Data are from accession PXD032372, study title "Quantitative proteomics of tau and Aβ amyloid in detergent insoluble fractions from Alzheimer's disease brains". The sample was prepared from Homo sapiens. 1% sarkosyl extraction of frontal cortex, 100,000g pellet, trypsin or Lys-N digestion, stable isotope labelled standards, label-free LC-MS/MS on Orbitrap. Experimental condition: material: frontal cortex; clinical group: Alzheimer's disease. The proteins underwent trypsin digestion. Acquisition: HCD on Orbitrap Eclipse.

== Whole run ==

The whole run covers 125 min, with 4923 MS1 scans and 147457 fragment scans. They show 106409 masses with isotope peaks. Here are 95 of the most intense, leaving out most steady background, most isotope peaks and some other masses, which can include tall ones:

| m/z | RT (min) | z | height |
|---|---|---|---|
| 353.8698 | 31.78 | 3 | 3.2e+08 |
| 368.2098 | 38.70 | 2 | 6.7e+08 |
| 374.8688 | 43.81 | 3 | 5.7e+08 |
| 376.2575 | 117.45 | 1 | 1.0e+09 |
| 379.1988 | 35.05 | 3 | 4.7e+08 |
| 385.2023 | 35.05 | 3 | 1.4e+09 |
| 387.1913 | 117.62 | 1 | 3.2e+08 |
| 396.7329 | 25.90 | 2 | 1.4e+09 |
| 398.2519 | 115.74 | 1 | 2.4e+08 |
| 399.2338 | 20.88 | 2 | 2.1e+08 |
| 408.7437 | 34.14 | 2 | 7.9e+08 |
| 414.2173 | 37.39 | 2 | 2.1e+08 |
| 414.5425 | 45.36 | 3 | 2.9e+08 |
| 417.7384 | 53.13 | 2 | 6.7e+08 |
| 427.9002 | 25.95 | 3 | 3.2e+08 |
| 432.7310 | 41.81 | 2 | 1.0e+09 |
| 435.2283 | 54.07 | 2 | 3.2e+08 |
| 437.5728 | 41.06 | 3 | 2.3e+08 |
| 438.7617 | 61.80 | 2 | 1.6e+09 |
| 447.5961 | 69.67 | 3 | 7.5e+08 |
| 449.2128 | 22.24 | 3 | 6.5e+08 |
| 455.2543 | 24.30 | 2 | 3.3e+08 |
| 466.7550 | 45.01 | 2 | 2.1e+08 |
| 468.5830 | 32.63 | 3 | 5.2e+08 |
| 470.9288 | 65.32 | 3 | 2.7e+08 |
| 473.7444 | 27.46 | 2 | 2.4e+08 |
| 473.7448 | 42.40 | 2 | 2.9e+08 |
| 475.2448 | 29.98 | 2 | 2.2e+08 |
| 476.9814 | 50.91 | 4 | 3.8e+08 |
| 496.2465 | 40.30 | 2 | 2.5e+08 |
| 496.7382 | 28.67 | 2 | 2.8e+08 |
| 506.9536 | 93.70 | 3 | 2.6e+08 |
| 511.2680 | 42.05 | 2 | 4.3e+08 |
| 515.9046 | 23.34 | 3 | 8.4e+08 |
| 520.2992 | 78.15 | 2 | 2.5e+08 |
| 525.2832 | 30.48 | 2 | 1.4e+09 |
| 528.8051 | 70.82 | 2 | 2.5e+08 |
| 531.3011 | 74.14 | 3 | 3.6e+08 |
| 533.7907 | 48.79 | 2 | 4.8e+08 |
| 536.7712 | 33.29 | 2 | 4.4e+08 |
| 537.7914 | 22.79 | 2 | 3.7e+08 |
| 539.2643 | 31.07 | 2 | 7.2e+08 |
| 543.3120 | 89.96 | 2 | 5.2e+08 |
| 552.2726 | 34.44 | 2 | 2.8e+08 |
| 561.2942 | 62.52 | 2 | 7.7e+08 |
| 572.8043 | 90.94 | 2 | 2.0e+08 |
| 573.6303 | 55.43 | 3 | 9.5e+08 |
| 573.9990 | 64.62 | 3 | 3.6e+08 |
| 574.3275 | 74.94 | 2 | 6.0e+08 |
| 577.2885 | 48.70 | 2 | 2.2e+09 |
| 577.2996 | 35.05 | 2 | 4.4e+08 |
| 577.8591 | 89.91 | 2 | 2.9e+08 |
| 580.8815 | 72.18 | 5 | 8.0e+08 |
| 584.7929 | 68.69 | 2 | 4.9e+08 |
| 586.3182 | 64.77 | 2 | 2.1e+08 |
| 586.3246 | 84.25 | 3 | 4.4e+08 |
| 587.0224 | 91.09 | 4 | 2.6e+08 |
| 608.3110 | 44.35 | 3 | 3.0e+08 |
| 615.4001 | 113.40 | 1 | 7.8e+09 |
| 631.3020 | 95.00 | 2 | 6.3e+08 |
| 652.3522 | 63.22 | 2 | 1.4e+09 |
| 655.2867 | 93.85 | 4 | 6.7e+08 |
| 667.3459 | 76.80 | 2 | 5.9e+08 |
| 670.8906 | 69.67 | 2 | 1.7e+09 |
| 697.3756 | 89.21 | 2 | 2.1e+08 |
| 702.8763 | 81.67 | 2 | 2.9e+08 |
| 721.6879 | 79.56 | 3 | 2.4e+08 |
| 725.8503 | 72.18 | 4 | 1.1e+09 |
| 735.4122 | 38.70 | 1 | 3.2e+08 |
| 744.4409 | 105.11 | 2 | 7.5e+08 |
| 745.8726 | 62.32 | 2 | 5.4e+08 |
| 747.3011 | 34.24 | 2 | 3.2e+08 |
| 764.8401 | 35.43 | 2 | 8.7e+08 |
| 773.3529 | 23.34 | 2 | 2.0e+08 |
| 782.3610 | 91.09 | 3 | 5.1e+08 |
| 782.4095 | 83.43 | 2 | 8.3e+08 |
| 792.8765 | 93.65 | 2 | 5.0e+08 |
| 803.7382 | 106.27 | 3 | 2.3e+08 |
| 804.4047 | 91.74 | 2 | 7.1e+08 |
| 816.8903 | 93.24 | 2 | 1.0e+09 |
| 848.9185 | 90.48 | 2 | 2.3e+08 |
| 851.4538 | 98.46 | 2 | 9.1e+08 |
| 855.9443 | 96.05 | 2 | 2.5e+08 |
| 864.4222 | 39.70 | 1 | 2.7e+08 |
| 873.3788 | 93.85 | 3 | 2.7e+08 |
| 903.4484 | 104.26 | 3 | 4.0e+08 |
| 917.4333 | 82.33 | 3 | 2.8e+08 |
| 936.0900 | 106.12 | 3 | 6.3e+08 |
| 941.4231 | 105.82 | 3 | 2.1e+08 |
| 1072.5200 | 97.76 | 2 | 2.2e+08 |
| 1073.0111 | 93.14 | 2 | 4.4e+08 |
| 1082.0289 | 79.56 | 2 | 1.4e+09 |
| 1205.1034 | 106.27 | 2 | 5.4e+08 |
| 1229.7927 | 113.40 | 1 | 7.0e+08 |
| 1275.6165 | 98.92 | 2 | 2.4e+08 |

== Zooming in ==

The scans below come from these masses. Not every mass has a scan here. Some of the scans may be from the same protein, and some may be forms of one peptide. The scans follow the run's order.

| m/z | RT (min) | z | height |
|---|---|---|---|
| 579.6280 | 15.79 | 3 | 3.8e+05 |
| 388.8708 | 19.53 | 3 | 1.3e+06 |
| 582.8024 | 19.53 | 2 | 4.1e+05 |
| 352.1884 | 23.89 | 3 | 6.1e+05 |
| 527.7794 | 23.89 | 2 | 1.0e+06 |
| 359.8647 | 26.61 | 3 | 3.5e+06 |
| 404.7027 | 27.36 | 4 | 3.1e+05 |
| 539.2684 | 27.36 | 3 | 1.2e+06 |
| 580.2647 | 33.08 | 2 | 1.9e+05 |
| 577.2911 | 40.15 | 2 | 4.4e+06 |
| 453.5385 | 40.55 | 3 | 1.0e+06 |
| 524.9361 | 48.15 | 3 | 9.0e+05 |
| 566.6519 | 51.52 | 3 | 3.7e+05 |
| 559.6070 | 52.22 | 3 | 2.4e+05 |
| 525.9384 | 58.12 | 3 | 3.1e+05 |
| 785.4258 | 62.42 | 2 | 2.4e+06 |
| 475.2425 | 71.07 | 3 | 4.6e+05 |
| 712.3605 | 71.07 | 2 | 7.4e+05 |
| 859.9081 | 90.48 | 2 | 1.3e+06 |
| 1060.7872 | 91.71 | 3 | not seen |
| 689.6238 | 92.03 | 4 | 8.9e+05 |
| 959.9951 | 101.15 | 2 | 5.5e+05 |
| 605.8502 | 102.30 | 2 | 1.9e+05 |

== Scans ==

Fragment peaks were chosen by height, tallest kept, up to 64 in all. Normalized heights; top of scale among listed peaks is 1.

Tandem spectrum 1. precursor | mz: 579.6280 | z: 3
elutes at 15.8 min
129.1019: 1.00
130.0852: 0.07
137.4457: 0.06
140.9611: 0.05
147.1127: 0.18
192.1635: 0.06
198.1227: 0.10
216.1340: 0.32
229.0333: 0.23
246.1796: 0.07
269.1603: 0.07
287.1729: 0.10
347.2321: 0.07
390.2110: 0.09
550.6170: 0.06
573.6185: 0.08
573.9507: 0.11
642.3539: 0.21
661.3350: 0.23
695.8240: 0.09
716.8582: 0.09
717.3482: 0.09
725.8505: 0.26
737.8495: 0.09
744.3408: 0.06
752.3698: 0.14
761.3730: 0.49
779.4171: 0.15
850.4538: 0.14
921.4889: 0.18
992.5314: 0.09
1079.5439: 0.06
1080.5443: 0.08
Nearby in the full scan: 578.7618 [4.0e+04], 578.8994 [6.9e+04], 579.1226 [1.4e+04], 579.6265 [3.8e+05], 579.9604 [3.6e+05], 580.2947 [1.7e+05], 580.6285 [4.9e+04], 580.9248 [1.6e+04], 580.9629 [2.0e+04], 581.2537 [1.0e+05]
Likeliest peptide: SKAEGGQSAAAHSAHTVK
Confidence: 0.99
Explained peaks:
y1-18 129.1019
y1-17 130.0852
y1 147.1127
b2-18 198.1227
b2 216.1340
y2 246.1796
b3-18 269.1603
b3 287.1729
y3 347.2321
y7^2+ 390.2110
y17^3+ 550.6170
parent-18^3+ 573.6185
parent-17^3+ 573.9507
y6 642.3539
y14^2+ 661.3350
b15^2+ 695.8240
y15-18^2+ 716.8582
y15-17^2+ 717.3482
y15^2+ 725.8505
b16-17^2+ 737.8495
y16-18^2+ 752.3698
y16^2+ 761.3730
y7 779.4171
y8 850.4538
y9 921.4889
y10 992.5314
y11 1079.5439
y11 isotope 1080.5443

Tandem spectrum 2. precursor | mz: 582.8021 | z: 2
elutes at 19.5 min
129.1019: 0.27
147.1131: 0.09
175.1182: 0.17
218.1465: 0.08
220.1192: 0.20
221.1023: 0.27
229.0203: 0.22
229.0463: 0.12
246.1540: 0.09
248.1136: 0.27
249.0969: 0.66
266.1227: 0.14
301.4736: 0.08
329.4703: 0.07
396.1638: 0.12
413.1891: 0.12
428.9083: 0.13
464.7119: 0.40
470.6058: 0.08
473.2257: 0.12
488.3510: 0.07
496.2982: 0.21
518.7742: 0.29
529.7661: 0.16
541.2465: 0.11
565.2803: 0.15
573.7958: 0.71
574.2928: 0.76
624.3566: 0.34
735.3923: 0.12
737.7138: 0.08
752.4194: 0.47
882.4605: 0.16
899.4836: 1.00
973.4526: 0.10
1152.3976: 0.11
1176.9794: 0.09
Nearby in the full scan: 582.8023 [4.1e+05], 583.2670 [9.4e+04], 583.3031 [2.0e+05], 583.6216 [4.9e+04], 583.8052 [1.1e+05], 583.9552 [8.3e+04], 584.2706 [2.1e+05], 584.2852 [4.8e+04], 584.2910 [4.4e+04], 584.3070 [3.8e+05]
Likeliest peptide: QHFQQHLAR
Confidence: 0.99
Explained peaks:
y1 175.1182
y2 246.1540
b2-18 248.1136
b2-17 249.0969
b2 266.1227
b3-17 396.1638
b3 413.1891
y4 496.2982
y8^2+ 518.7742
b4 541.2465
parent-18^2+ 573.7958
parent-17^2+ 574.2928
y5 624.3566
y6-17 735.3923
y6 752.4194
y7-17 882.4605
y7 899.4836
b8-17 973.4526

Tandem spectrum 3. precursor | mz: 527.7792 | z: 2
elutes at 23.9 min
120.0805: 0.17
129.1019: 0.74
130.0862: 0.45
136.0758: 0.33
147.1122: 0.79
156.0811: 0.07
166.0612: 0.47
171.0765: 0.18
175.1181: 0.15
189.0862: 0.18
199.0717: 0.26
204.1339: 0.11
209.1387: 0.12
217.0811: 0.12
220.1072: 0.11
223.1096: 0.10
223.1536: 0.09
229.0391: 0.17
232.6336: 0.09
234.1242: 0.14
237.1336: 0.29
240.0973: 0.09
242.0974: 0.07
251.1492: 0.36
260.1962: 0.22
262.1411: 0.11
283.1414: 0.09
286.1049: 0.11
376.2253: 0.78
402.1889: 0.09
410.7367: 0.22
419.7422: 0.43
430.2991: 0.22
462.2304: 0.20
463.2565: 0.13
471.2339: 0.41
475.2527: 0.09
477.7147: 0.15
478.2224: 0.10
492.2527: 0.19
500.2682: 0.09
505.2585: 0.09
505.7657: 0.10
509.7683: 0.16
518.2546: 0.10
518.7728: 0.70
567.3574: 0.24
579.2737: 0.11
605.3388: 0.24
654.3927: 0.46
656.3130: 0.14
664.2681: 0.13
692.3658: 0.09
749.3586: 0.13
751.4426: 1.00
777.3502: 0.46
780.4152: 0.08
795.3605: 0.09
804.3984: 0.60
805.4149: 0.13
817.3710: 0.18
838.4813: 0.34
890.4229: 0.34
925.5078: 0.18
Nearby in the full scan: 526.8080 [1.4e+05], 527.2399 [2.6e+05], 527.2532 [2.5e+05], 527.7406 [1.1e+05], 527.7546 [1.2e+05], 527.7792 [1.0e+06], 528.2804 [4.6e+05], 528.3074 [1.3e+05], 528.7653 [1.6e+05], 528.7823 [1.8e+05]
Likeliest peptide: ESSPSHGLLK
Confidence: 0.99
Explained peaks:
y1-18 129.1019
y1-17 130.0862
y1 147.1122
a2 189.0862
b2-18 199.0717
b2 217.0811
y2 260.1962
b3-18 286.1049
y7^2+ 376.2253
y8-18^2+ 410.7367
y8^2+ 419.7422
y4 430.2991
y9^2+ 463.2565
int. PSHGL 492.2527
parent-18^2+ 518.7728
y5 567.3574
int. PSHGLL 605.3388
y6 654.3927
b7-18 664.2681
y7 751.4426
b8-18 777.3502
b8 795.3605
y8 838.4813
y9 925.5078

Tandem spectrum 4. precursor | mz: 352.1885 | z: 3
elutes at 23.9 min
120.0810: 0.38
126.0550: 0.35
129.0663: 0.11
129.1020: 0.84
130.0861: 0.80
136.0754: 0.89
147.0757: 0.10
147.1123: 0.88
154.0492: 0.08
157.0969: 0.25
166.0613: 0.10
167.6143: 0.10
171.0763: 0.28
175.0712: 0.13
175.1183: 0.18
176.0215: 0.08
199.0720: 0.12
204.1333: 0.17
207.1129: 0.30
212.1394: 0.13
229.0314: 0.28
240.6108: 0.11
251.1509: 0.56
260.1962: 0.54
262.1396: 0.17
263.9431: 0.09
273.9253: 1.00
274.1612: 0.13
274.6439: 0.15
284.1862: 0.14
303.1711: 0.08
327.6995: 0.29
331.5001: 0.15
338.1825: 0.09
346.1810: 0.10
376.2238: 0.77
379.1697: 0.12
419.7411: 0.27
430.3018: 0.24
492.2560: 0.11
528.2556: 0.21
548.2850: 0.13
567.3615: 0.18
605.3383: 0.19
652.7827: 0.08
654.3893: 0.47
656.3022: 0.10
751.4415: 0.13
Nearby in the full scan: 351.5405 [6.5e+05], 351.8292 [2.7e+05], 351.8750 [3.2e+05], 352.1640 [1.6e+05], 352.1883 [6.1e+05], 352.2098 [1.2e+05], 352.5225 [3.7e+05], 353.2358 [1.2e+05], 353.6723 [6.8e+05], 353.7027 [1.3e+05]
The same neutral mass as scan 3, at another charge and at about the same time. Recurring here: that scan's y1, y2, y4, y5, y6, y7, y7^2+ and y8^2+.
Likeliest peptide: ESSPSHGLLK
Confidence: 0.99
Explained peaks:
y1-18 129.1020
y1-17 130.0861
y1 147.1123
b2-18 199.0720
y7^3+ 251.1509
y2 260.1962
y5^2+ 284.1862
y6^2+ 327.6995
parent-18^3+ 346.1810
y7^2+ 376.2238
int. PSHG 379.1697
y8^2+ 419.7411
y4 430.3018
int. PSHGL 492.2560
y5 567.3615
int. PSHGLL 605.3383
y6 654.3893
y7 751.4415

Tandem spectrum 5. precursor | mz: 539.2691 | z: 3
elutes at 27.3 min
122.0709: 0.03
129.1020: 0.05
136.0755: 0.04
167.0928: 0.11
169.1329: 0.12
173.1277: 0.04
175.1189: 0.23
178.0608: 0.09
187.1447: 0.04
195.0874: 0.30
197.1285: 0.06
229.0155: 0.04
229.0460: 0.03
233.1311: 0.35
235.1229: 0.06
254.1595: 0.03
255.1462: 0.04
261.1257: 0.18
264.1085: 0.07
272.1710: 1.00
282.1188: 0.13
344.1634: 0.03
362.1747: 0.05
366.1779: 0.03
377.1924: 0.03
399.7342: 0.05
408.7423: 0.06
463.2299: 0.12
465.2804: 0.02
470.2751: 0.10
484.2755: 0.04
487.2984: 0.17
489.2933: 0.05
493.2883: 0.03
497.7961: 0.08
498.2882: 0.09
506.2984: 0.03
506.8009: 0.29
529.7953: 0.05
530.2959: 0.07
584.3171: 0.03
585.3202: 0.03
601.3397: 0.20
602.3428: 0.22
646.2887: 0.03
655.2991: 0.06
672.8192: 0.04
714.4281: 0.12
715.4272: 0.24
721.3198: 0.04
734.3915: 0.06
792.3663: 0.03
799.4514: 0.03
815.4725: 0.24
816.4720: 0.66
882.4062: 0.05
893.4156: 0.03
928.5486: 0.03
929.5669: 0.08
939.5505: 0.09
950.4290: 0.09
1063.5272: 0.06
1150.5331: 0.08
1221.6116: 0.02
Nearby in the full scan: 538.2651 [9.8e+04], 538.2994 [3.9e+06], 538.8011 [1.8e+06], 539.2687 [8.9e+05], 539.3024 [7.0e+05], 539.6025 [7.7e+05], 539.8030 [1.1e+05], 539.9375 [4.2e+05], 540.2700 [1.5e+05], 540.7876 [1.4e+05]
Likeliest peptide: GHSLGTASGNPHLDPR
Confidence: 0.90
Explained peaks:
a2 167.0928
y1 175.1189
b2 195.0874
y2-18 254.1595
y2-17 255.1462
b3-18 264.1085
y2 272.1710
b3 282.1188
int. HLD 366.1779
b4-18 377.1924
int. PHLD 463.2299
b14^2+ 672.8192
y6 734.3915
b10 882.4062
y10 1063.5272
y12 1221.6116
Looks chimeric with: M(+15.99)LTINPSKR/2 at m/z 538.30, with b2 261.1257, b3 362.1747, y4 487.2984, y5 601.3397, y6 714.4281, y7 815.4725

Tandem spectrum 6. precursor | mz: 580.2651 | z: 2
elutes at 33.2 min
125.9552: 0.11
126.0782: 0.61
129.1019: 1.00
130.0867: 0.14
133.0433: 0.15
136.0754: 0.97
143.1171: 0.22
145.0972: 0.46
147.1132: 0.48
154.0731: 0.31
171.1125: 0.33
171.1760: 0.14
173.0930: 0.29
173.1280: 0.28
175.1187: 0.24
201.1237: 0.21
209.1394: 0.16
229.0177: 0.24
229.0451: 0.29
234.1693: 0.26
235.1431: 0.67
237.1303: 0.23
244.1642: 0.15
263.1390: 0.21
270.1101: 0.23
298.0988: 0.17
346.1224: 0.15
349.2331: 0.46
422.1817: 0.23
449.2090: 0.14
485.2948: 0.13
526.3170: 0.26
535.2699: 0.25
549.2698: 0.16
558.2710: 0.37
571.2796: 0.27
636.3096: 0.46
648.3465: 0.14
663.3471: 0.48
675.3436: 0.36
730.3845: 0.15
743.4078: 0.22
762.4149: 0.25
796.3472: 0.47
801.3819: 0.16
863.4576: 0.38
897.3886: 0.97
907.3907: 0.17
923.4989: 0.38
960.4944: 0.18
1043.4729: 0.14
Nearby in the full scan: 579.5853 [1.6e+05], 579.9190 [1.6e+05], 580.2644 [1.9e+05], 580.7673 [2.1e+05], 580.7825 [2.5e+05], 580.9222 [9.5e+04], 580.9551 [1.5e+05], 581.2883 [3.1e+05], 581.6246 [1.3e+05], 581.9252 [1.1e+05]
Likeliest peptide: VYTC(+57.02)TIC(+57.02)SR
Confidence: 0.99
Explained peaks:
imm C(cam) 133.0433
imm Y 136.0754
y1 175.1187
a2 235.1431
b2 263.1390
y3 422.1817
y4 535.2699
y5 636.3096
y6 796.3472
y7 897.3886

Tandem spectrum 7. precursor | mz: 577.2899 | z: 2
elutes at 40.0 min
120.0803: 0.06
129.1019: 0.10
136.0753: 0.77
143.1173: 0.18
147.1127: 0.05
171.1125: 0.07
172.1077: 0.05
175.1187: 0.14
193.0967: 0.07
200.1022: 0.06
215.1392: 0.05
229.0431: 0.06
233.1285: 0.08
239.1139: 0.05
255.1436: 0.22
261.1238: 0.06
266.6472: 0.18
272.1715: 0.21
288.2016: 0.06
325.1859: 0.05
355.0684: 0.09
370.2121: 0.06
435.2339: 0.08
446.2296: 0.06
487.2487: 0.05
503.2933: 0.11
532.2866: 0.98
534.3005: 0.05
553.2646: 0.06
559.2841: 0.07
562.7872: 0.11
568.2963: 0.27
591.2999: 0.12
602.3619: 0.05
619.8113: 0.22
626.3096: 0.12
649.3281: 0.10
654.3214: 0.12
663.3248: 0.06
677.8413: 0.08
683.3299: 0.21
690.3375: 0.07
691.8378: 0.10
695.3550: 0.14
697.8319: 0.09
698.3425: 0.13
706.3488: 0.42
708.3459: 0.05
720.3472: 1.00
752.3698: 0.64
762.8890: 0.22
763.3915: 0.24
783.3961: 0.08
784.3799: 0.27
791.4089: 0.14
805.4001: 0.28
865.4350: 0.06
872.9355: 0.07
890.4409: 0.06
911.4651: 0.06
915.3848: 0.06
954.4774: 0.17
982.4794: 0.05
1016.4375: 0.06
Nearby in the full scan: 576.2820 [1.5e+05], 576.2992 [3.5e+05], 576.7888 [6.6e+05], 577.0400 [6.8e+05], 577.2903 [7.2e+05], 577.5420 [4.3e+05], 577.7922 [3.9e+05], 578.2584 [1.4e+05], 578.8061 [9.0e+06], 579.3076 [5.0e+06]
Likeliest peptide: QAGLTGPPRPC(+57.02)
Confidence: 0.65
Explained peaks:
a2 172.1077
b2 200.1022
b3-18 239.1139
b4 370.2121
parent-18^2+ 568.2963
y5 626.3096
y6 683.3299
y7 784.3799
y9 954.4774

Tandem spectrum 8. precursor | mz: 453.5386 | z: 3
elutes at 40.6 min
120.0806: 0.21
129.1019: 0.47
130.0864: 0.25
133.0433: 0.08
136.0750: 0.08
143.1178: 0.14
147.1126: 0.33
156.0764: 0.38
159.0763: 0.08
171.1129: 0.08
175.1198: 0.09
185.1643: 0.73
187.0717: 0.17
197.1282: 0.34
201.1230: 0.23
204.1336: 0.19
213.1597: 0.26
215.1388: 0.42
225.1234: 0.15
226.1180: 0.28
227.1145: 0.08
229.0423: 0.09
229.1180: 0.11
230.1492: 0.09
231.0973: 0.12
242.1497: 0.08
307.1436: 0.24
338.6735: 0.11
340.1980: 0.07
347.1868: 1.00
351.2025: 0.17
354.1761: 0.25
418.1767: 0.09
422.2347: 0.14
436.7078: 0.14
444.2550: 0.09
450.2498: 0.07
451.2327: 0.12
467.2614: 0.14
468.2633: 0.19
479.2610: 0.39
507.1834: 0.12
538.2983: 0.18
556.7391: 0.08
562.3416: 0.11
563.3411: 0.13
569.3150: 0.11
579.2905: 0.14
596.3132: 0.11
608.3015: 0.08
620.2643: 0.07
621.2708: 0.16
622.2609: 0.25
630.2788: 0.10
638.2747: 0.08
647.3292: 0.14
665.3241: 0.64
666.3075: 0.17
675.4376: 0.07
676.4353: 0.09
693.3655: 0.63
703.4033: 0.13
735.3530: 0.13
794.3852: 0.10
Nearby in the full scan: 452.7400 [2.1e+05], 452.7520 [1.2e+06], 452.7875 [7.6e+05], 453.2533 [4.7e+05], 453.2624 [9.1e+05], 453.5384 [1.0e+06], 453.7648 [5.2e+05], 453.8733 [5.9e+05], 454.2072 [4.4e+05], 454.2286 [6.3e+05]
Likeliest peptide: VEEEHLWEC(+57.02)K
Confidence: 0.99
Explained peaks:
y1-18 129.1019
y1-17 130.0864
imm C(cam) 133.0433
y1 147.1126
a2 201.1230
b2 229.1180
y2 307.1436
y3-18 418.1767
y6^2+ 436.7078
y9-18^2+ 621.2708
y4 622.2609
y5 735.3530
Looks chimeric with: ELGEGAFGK/2 at m/z 454.23, with y2 204.1336, y3 351.2025, y5 479.2610, y6 608.3015, y7 665.3241

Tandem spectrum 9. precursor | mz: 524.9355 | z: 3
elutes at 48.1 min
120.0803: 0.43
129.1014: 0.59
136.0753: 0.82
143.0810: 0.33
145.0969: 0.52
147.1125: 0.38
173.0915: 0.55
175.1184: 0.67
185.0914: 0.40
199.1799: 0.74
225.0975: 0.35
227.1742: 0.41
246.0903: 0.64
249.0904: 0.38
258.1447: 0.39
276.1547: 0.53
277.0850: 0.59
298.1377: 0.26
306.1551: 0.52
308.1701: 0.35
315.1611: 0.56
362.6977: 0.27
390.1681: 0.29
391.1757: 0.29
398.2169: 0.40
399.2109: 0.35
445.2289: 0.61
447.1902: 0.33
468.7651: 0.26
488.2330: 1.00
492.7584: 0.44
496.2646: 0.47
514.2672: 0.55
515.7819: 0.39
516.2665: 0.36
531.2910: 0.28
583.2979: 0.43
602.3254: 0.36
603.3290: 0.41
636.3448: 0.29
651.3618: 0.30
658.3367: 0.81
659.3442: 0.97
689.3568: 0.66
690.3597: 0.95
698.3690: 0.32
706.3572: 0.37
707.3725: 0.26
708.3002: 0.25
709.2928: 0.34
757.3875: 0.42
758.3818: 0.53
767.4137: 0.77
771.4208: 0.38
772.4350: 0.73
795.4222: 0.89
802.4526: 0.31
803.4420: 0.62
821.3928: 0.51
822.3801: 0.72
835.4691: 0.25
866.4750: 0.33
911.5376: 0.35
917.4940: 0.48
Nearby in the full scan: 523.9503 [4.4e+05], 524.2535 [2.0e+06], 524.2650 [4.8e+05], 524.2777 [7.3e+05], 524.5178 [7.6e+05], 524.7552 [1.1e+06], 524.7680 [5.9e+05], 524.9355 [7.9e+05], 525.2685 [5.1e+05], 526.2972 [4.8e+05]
Likeliest peptide: HGIHPSLVADVHQY
Confidence: 0.45
Explained peaks:
imm Y 136.0753
b6-18^2+ 306.1551
b3 308.1701
b6^2+ 315.1611
b7-18^2+ 362.6977
b4 445.2289
y3 447.1902
b10^2+ 514.2672
y9^2+ 516.2665

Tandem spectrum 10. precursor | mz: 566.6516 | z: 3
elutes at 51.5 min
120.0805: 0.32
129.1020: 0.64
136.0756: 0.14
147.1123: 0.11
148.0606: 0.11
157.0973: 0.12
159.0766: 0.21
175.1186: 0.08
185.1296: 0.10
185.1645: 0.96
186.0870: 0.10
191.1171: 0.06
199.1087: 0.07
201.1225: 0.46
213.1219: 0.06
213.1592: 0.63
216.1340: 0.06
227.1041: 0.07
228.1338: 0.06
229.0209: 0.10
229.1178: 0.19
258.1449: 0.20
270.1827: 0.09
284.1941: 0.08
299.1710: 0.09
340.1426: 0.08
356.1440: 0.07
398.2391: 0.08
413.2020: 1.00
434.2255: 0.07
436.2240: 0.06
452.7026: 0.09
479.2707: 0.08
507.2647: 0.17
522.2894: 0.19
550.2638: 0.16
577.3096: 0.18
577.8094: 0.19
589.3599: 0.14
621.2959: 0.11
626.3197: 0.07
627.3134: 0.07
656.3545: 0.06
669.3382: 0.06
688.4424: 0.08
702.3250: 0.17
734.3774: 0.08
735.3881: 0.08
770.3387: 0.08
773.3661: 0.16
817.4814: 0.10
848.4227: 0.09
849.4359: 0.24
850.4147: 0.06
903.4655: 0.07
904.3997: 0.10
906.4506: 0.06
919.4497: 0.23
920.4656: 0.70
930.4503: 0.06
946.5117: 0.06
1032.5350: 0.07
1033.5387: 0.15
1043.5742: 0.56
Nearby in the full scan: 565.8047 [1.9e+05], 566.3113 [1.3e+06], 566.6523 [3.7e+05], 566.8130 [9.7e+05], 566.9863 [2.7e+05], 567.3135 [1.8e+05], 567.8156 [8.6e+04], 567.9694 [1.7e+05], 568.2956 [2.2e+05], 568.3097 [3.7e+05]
Likeliest peptide: TGVIGVQPEEVTAAAKK
Confidence: 0.99
Explained peaks:
y1-18 129.1020
y1 147.1123
b2 159.0766
b3 258.1449
y10^2+ 522.2894
y11-18^2+ 577.3096
y11-17^2+ 577.8094
y6 589.3599
y7 688.4424
y8 817.4814
y9 946.5117
y10 1043.5742
Looks chimeric with: VLANLAHPPAE/2 at m/z 566.31, with y1 148.0606, b2 213.1592, b4 398.2391, y4 413.2020, y5 550.2638, y6 621.2959, y8 848.4227

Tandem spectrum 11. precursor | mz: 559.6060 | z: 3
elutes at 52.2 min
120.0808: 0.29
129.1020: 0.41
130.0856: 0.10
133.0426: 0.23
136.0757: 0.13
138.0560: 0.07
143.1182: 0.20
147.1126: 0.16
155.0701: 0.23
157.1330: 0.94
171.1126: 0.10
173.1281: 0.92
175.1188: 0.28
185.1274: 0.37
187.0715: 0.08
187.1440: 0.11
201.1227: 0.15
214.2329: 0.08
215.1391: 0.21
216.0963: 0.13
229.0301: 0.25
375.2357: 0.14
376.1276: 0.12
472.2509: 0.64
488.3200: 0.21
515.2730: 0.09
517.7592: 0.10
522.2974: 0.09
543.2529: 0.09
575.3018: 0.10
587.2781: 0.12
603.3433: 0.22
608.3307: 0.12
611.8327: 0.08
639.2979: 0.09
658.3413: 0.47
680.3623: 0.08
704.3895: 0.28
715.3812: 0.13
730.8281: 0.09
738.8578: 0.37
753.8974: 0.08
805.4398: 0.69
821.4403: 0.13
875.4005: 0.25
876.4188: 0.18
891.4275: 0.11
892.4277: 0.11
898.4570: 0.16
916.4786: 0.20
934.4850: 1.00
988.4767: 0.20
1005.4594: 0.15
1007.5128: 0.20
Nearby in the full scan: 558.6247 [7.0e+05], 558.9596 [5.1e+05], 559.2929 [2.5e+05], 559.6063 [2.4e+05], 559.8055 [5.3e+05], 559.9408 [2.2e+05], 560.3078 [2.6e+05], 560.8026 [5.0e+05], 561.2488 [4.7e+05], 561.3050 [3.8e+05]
Likeliest peptide: SLC(+57.02)SQLLC(+57.02)KDPAER
Confidence: 0.99
Explained peaks:
imm C(cam) 133.0426
a2 173.1281
y1 175.1188
b2 201.1227
int. C(+57.02)SQ 376.1276
y4 472.2509
y5 587.2781
y6 715.3812
y12^2+ 738.8578
y7 875.4005
y8 988.4767
Looks chimeric with: AIETTDIISR/2 at m/z 559.81, with b2 185.1274, y3 375.2357, y4 488.3200, y5 603.3433, y6 704.3895, y7 805.4398, y8 934.4850

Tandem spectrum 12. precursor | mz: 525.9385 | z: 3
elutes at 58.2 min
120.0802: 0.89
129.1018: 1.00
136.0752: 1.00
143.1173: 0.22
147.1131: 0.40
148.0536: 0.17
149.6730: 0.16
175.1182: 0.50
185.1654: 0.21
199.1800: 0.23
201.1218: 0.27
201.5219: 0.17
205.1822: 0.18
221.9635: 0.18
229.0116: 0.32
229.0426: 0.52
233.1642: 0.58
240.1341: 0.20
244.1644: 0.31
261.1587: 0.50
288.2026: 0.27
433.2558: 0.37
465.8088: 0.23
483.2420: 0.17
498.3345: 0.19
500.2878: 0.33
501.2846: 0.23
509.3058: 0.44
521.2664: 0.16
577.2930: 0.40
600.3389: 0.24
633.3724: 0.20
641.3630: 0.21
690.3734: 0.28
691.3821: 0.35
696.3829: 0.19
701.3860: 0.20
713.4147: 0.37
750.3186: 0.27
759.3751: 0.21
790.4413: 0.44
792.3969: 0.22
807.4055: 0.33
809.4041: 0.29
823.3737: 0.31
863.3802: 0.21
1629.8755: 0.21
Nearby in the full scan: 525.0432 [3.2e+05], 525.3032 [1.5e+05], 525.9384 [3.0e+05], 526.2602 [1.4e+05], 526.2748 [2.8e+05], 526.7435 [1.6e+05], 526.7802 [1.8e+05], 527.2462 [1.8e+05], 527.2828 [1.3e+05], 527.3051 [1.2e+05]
Likeliest peptide: KGDVVTILEAC(+57.02)ENK
Confidence: 0.90
Explained peaks:
y1-18 129.1018
y1 147.1131
y2 261.1587
y13^3+ 483.2420
b6 600.3389
b7-17 696.3829
b7 713.4147
y6 750.3186
y7 863.3802

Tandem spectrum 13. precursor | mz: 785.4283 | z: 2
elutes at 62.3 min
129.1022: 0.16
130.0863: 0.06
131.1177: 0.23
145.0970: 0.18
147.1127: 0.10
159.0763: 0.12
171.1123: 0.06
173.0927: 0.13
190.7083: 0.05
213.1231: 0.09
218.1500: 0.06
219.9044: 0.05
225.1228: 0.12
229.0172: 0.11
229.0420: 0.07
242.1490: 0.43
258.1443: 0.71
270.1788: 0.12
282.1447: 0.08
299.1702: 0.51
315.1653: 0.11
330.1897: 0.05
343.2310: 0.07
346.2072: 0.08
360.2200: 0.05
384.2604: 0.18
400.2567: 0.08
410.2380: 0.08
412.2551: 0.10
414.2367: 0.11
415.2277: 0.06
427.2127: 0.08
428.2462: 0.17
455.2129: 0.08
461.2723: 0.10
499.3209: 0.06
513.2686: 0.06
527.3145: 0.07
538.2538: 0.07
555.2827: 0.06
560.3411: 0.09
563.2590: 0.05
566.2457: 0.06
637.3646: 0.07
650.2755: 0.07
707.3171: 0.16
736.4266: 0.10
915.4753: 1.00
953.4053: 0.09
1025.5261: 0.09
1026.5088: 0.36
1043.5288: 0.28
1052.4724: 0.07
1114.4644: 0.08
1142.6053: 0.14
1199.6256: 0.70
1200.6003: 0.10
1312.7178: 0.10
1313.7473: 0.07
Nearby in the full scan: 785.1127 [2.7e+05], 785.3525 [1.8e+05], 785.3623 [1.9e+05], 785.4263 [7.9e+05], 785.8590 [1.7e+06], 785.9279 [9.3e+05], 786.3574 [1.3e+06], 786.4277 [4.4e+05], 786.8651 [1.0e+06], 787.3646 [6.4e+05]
Against scan 10, this peptide measures about 128.09 Da lighter. Shared peaks include that scan's b2, b3 and y1. Moved by the same mass: scan 10's y6 to 461.2723 (y5 here), y7 to 560.3411 (y6 here), y10 to 915.4753 (y9 here).
Likeliest peptide: TGVIGVQPEEVTAAAK
Confidence: 0.99
Explained peaks:
y1-18 129.1022
y1-17 130.0863
int. TA-28 145.0970
y1 147.1127
b2 159.0763
int. IG 171.1123
int. TA 173.0927
y2 218.1500
b3 258.1443
int. GVI 270.1788
int. TAAA 315.1653
y4 360.2200
a5 400.2567
b5-18 410.2380
b5 428.2462
int. PEEV 455.2129
y5 461.2723
a6 499.3209
y10-18^2+ 513.2686
b6 527.3145
y6 560.3411
b7-18 637.3646
y9 915.4753
y10-18 1025.5261
y10-17 1026.5088
y10 1043.5288
y11 1142.6053
y12 1199.6256
y13 1312.7178

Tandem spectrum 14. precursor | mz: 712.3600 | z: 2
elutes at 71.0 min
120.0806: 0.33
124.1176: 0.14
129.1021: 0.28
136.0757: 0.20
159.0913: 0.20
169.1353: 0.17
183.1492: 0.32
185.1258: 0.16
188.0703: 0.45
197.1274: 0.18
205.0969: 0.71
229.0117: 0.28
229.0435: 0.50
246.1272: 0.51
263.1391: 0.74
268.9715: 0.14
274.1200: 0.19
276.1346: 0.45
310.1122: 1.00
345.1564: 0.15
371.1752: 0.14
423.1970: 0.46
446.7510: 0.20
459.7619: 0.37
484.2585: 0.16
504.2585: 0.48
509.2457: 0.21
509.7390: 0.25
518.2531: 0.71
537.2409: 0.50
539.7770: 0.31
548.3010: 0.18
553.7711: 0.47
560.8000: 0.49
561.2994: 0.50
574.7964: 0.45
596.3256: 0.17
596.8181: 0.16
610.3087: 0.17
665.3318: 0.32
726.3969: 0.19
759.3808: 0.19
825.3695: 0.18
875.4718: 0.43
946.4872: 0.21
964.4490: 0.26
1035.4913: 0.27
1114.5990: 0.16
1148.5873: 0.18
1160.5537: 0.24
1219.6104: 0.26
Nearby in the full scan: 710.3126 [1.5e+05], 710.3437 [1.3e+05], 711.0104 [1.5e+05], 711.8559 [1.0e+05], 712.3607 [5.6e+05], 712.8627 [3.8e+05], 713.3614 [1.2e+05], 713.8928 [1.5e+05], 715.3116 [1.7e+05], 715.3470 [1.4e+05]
Likeliest peptide: DGHLNKPIC(+57.02)IAW
Confidence: 0.99
Explained peaks:
imm W 159.0913
int. IA 185.1258
y1 205.0969
int. IC(+57.02)-28 246.1272
int. IC(+57.02) 274.1200
y2 276.1346
b3 310.1122
int. C(+57.02)IA 345.1564
int. PIC(+57.02) 371.1752
b4 423.1970
int. PIC(+57.02)I 484.2585
b9-18^2+ 509.2457
b9-17^2+ 509.7390
b9^2+ 518.2531
b5 537.2409
b10^2+ 574.7964
b11^2+ 610.3087
b6 665.3318
y6 759.3808
b8 875.4718
b9 1035.4913
y9 1114.5990
b10 1148.5873
b11 1219.6104

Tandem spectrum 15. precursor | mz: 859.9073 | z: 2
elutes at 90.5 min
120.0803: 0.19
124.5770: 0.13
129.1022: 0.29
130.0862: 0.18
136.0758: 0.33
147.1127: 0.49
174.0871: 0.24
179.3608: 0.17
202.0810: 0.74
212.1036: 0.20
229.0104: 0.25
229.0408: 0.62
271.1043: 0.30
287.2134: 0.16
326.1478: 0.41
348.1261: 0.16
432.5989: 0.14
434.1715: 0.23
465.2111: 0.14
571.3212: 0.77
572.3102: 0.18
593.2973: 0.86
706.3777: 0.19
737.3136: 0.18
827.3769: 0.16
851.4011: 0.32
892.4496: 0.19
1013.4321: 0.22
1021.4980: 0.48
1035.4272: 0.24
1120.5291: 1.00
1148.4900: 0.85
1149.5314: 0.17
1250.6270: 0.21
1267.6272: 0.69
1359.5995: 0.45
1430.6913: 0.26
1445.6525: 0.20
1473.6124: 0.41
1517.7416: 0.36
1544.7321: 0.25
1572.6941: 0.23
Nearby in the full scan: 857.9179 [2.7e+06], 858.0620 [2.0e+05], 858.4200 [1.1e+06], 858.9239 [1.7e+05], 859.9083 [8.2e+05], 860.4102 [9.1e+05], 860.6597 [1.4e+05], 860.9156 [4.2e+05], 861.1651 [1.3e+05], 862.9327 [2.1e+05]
Likeliest peptide: unknown

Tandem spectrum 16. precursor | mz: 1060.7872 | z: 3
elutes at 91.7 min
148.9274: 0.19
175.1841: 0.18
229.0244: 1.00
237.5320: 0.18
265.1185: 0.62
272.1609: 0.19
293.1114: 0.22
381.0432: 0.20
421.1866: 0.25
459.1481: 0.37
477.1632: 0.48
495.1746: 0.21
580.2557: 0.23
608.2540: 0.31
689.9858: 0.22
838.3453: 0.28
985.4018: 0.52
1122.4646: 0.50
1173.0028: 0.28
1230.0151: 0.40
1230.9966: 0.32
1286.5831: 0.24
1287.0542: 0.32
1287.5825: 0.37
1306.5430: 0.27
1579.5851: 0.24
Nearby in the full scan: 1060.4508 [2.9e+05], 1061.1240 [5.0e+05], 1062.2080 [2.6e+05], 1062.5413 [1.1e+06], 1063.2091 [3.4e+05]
Likeliest peptide: EYSDIINTQEMYNDDLIHFSNSENC(+57.02)K with an M+1 precursor
Confidence: 0.85
Explained peaks:
a2 265.1185
b2 293.1114
y3 421.1866
b4-18 477.1632
b4 495.1746
b5 608.2540
y7 838.3453
y8 985.4018
y9 1122.4646
y19^2+ 1173.0028
y20^2+ 1230.0151
y21^2+ 1286.5831
b11-18 1306.5430

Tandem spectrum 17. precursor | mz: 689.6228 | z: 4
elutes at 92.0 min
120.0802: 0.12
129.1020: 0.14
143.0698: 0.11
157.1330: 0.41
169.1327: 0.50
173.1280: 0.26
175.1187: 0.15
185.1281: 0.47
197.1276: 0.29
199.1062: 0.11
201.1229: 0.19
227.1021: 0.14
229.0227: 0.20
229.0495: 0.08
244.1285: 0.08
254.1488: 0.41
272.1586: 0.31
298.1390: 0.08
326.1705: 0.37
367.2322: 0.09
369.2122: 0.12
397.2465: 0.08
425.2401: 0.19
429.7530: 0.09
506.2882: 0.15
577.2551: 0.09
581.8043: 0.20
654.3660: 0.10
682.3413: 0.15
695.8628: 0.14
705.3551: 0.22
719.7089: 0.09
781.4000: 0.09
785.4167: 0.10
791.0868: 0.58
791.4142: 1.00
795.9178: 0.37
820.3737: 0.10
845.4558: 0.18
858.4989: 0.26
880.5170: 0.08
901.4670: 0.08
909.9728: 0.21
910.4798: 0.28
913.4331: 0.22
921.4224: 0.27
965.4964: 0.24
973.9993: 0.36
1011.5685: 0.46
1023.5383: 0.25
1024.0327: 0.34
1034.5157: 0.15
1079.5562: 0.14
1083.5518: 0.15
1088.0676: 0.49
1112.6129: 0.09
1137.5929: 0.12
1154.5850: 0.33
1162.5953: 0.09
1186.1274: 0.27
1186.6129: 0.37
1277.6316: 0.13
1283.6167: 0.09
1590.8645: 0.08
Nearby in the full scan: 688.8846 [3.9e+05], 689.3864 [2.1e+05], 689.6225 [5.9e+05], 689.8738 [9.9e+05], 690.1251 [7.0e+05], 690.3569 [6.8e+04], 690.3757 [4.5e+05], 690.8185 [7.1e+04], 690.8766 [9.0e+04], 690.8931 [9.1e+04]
Likeliest peptide: IASLPVEVQEVSLLDKITDKESGER
Confidence: 0.99
Explained peaks:
a2 157.1330
int. PV-28 169.1327
int. SL-28 173.1280
y1 175.1187
b2 185.1281
int. PV 197.1276
int. SL 201.1229
int. DK 244.1285
b3-18 254.1488
b3 272.1586
int. PVE 326.1705
b4-18 367.2322
int. ASLP 369.2122
int. SLPV 397.2465
int. PVEV 425.2401
y5 577.2551
y10^2+ 581.8043
int. PVEVQE 682.3413
y12^2+ 695.8628
y6 705.3551
y21^3+ 791.0868
y21^3+ isotope 791.4142
y14^2+ 795.9178
y7 820.3737
y15^2+ 845.4558
y16-17^2+ 901.4670
y16^2+ 909.9728
y16^2+ isotope 910.4798
y8 921.4224
y17-17^2+ 965.4964
y17^2+ 973.9993
y18^2+ 1023.5383
y18^2+ isotope 1024.0327
y9 1034.5157
y19-17^2+ 1079.5562
y19^2+ 1088.0676
y20^2+ 1137.5929
y10 1162.5953
y21^2+ 1186.1274
y11 1277.6316
y14 1590.8645

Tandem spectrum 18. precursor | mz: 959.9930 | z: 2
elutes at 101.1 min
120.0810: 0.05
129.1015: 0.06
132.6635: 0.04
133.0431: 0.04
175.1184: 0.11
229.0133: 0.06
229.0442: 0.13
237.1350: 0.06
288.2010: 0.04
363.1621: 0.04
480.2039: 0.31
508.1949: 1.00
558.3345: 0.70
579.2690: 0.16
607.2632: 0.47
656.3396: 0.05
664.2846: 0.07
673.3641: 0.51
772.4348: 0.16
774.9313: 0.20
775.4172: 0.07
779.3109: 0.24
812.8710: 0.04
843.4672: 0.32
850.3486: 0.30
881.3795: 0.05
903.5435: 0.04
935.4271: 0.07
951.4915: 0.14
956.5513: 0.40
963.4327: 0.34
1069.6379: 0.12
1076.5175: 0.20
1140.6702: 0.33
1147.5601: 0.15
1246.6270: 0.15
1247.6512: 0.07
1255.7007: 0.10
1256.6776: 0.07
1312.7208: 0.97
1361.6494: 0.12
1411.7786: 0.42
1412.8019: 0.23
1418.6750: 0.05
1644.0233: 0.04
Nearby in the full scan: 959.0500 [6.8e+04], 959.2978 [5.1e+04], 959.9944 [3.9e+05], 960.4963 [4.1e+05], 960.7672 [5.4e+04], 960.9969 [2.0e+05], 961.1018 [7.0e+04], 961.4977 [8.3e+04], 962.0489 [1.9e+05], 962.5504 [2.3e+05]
Likeliest peptide: HH(+15.99)TSGQEGLLAAGALRER
Confidence: 0.20
Could also be: H(+15.99)HTSGQEGLLAAGALRER 0.15
Explained peaks (first sequence):
y1 175.1184
b6 664.2846
y7 772.4348
y8 843.4672
b8 850.3486
a9 935.4271
parent-17^2+ 951.4915
y9 956.5513
b9 963.4327
y10 1069.6379
b10 1076.5175
b11 1147.5601
y12 1255.7007

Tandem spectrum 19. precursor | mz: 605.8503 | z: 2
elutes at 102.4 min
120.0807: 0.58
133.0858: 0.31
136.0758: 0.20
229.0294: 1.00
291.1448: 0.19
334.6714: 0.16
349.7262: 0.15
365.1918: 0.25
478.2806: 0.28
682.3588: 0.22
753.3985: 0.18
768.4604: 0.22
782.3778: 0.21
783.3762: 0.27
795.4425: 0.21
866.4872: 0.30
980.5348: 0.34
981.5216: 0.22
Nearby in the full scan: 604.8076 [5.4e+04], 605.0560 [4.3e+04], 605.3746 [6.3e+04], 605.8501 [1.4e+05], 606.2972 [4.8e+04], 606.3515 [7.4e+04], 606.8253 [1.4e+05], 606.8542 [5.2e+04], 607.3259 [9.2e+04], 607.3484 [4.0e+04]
Likeliest peptide: NIHIFGLANVL
Confidence: 0.99
Explained peaks:
imm F 120.0807
b3 365.1918
b4 478.2806
b6 682.3588
b7 795.4425
b8 866.4872
b9 980.5348

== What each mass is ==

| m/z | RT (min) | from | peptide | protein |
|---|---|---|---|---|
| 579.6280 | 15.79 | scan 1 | SKAEGGQSAAAHSAHTVK | VCPIP1 |
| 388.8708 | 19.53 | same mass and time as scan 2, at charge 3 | QHFQQHLAR | VCPIP1 |
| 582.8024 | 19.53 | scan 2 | QHFQQHLAR | VCPIP1 |
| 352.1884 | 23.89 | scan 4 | ESSPSHGLLK | VCPIP1 |
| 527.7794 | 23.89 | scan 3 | ESSPSHGLLK | VCPIP1 |
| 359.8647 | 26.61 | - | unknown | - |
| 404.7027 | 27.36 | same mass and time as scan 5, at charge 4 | GHSLGTASGNPHLDPR | VCPIP1 |
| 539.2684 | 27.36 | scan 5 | GHSLGTASGNPHLDPR | VCPIP1 |
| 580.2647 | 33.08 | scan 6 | VYTC(+57.02)TIC(+57.02)SR | ZNF384 |
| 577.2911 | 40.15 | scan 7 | QAGLTGPPRPC(+57.02) (uncertain) | ZMYM3, if the peptide is right |
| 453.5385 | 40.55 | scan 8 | VEEEHLWEC(+57.02)K | ZMYM3 |
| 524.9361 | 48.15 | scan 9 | HGIHPSLVADVHQY (only a guess) | VCPIP1, if the peptide is right |
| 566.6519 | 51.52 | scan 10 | TGVIGVQPEEVTAAAKK | VCPIP1 |
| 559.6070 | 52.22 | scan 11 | SLC(+57.02)SQLLC(+57.02)KDPAER | GRK6 |
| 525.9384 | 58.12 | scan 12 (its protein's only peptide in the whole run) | KGDVVTILEAC(+57.02)ENK | MATK (rests on one peptide) |
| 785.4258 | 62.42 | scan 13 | TGVIGVQPEEVTAAAK | VCPIP1 |
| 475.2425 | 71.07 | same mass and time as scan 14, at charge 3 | DGHLNKPIC(+57.02)IAW | VCPIP1 |
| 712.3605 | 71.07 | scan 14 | DGHLNKPIC(+57.02)IAW | VCPIP1 |
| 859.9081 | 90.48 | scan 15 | unknown | - |
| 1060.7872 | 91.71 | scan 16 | EYSDIINTQEMYNDDLIHFSNSENC(+57.02)K with an M+1 precursor | APBA2 |
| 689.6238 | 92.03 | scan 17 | IASLPVEVQEVSLLDKITDKESGER | RPRD1A |
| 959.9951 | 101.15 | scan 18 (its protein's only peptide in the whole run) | HH(+15.99)TSGQEGLLAAGALRER (only a guess) | MATK, if the peptide is right (rests on one peptide) |
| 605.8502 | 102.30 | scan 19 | NIHIFGLANVL | VCPIP1 |

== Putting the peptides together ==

- Scans 1, 2, 3, 4, 5, 10, 13, 14 and 19: 8 peptides of Deubiquitinating protein VCPIP1 (VCPIP1, Q96JH7). These scans cover residues 244-252, 289-299, 336-347, 443-459, 853-870, 996-1005 and 1029-1044 of its 1222 residues. Scan 9 may belong here too.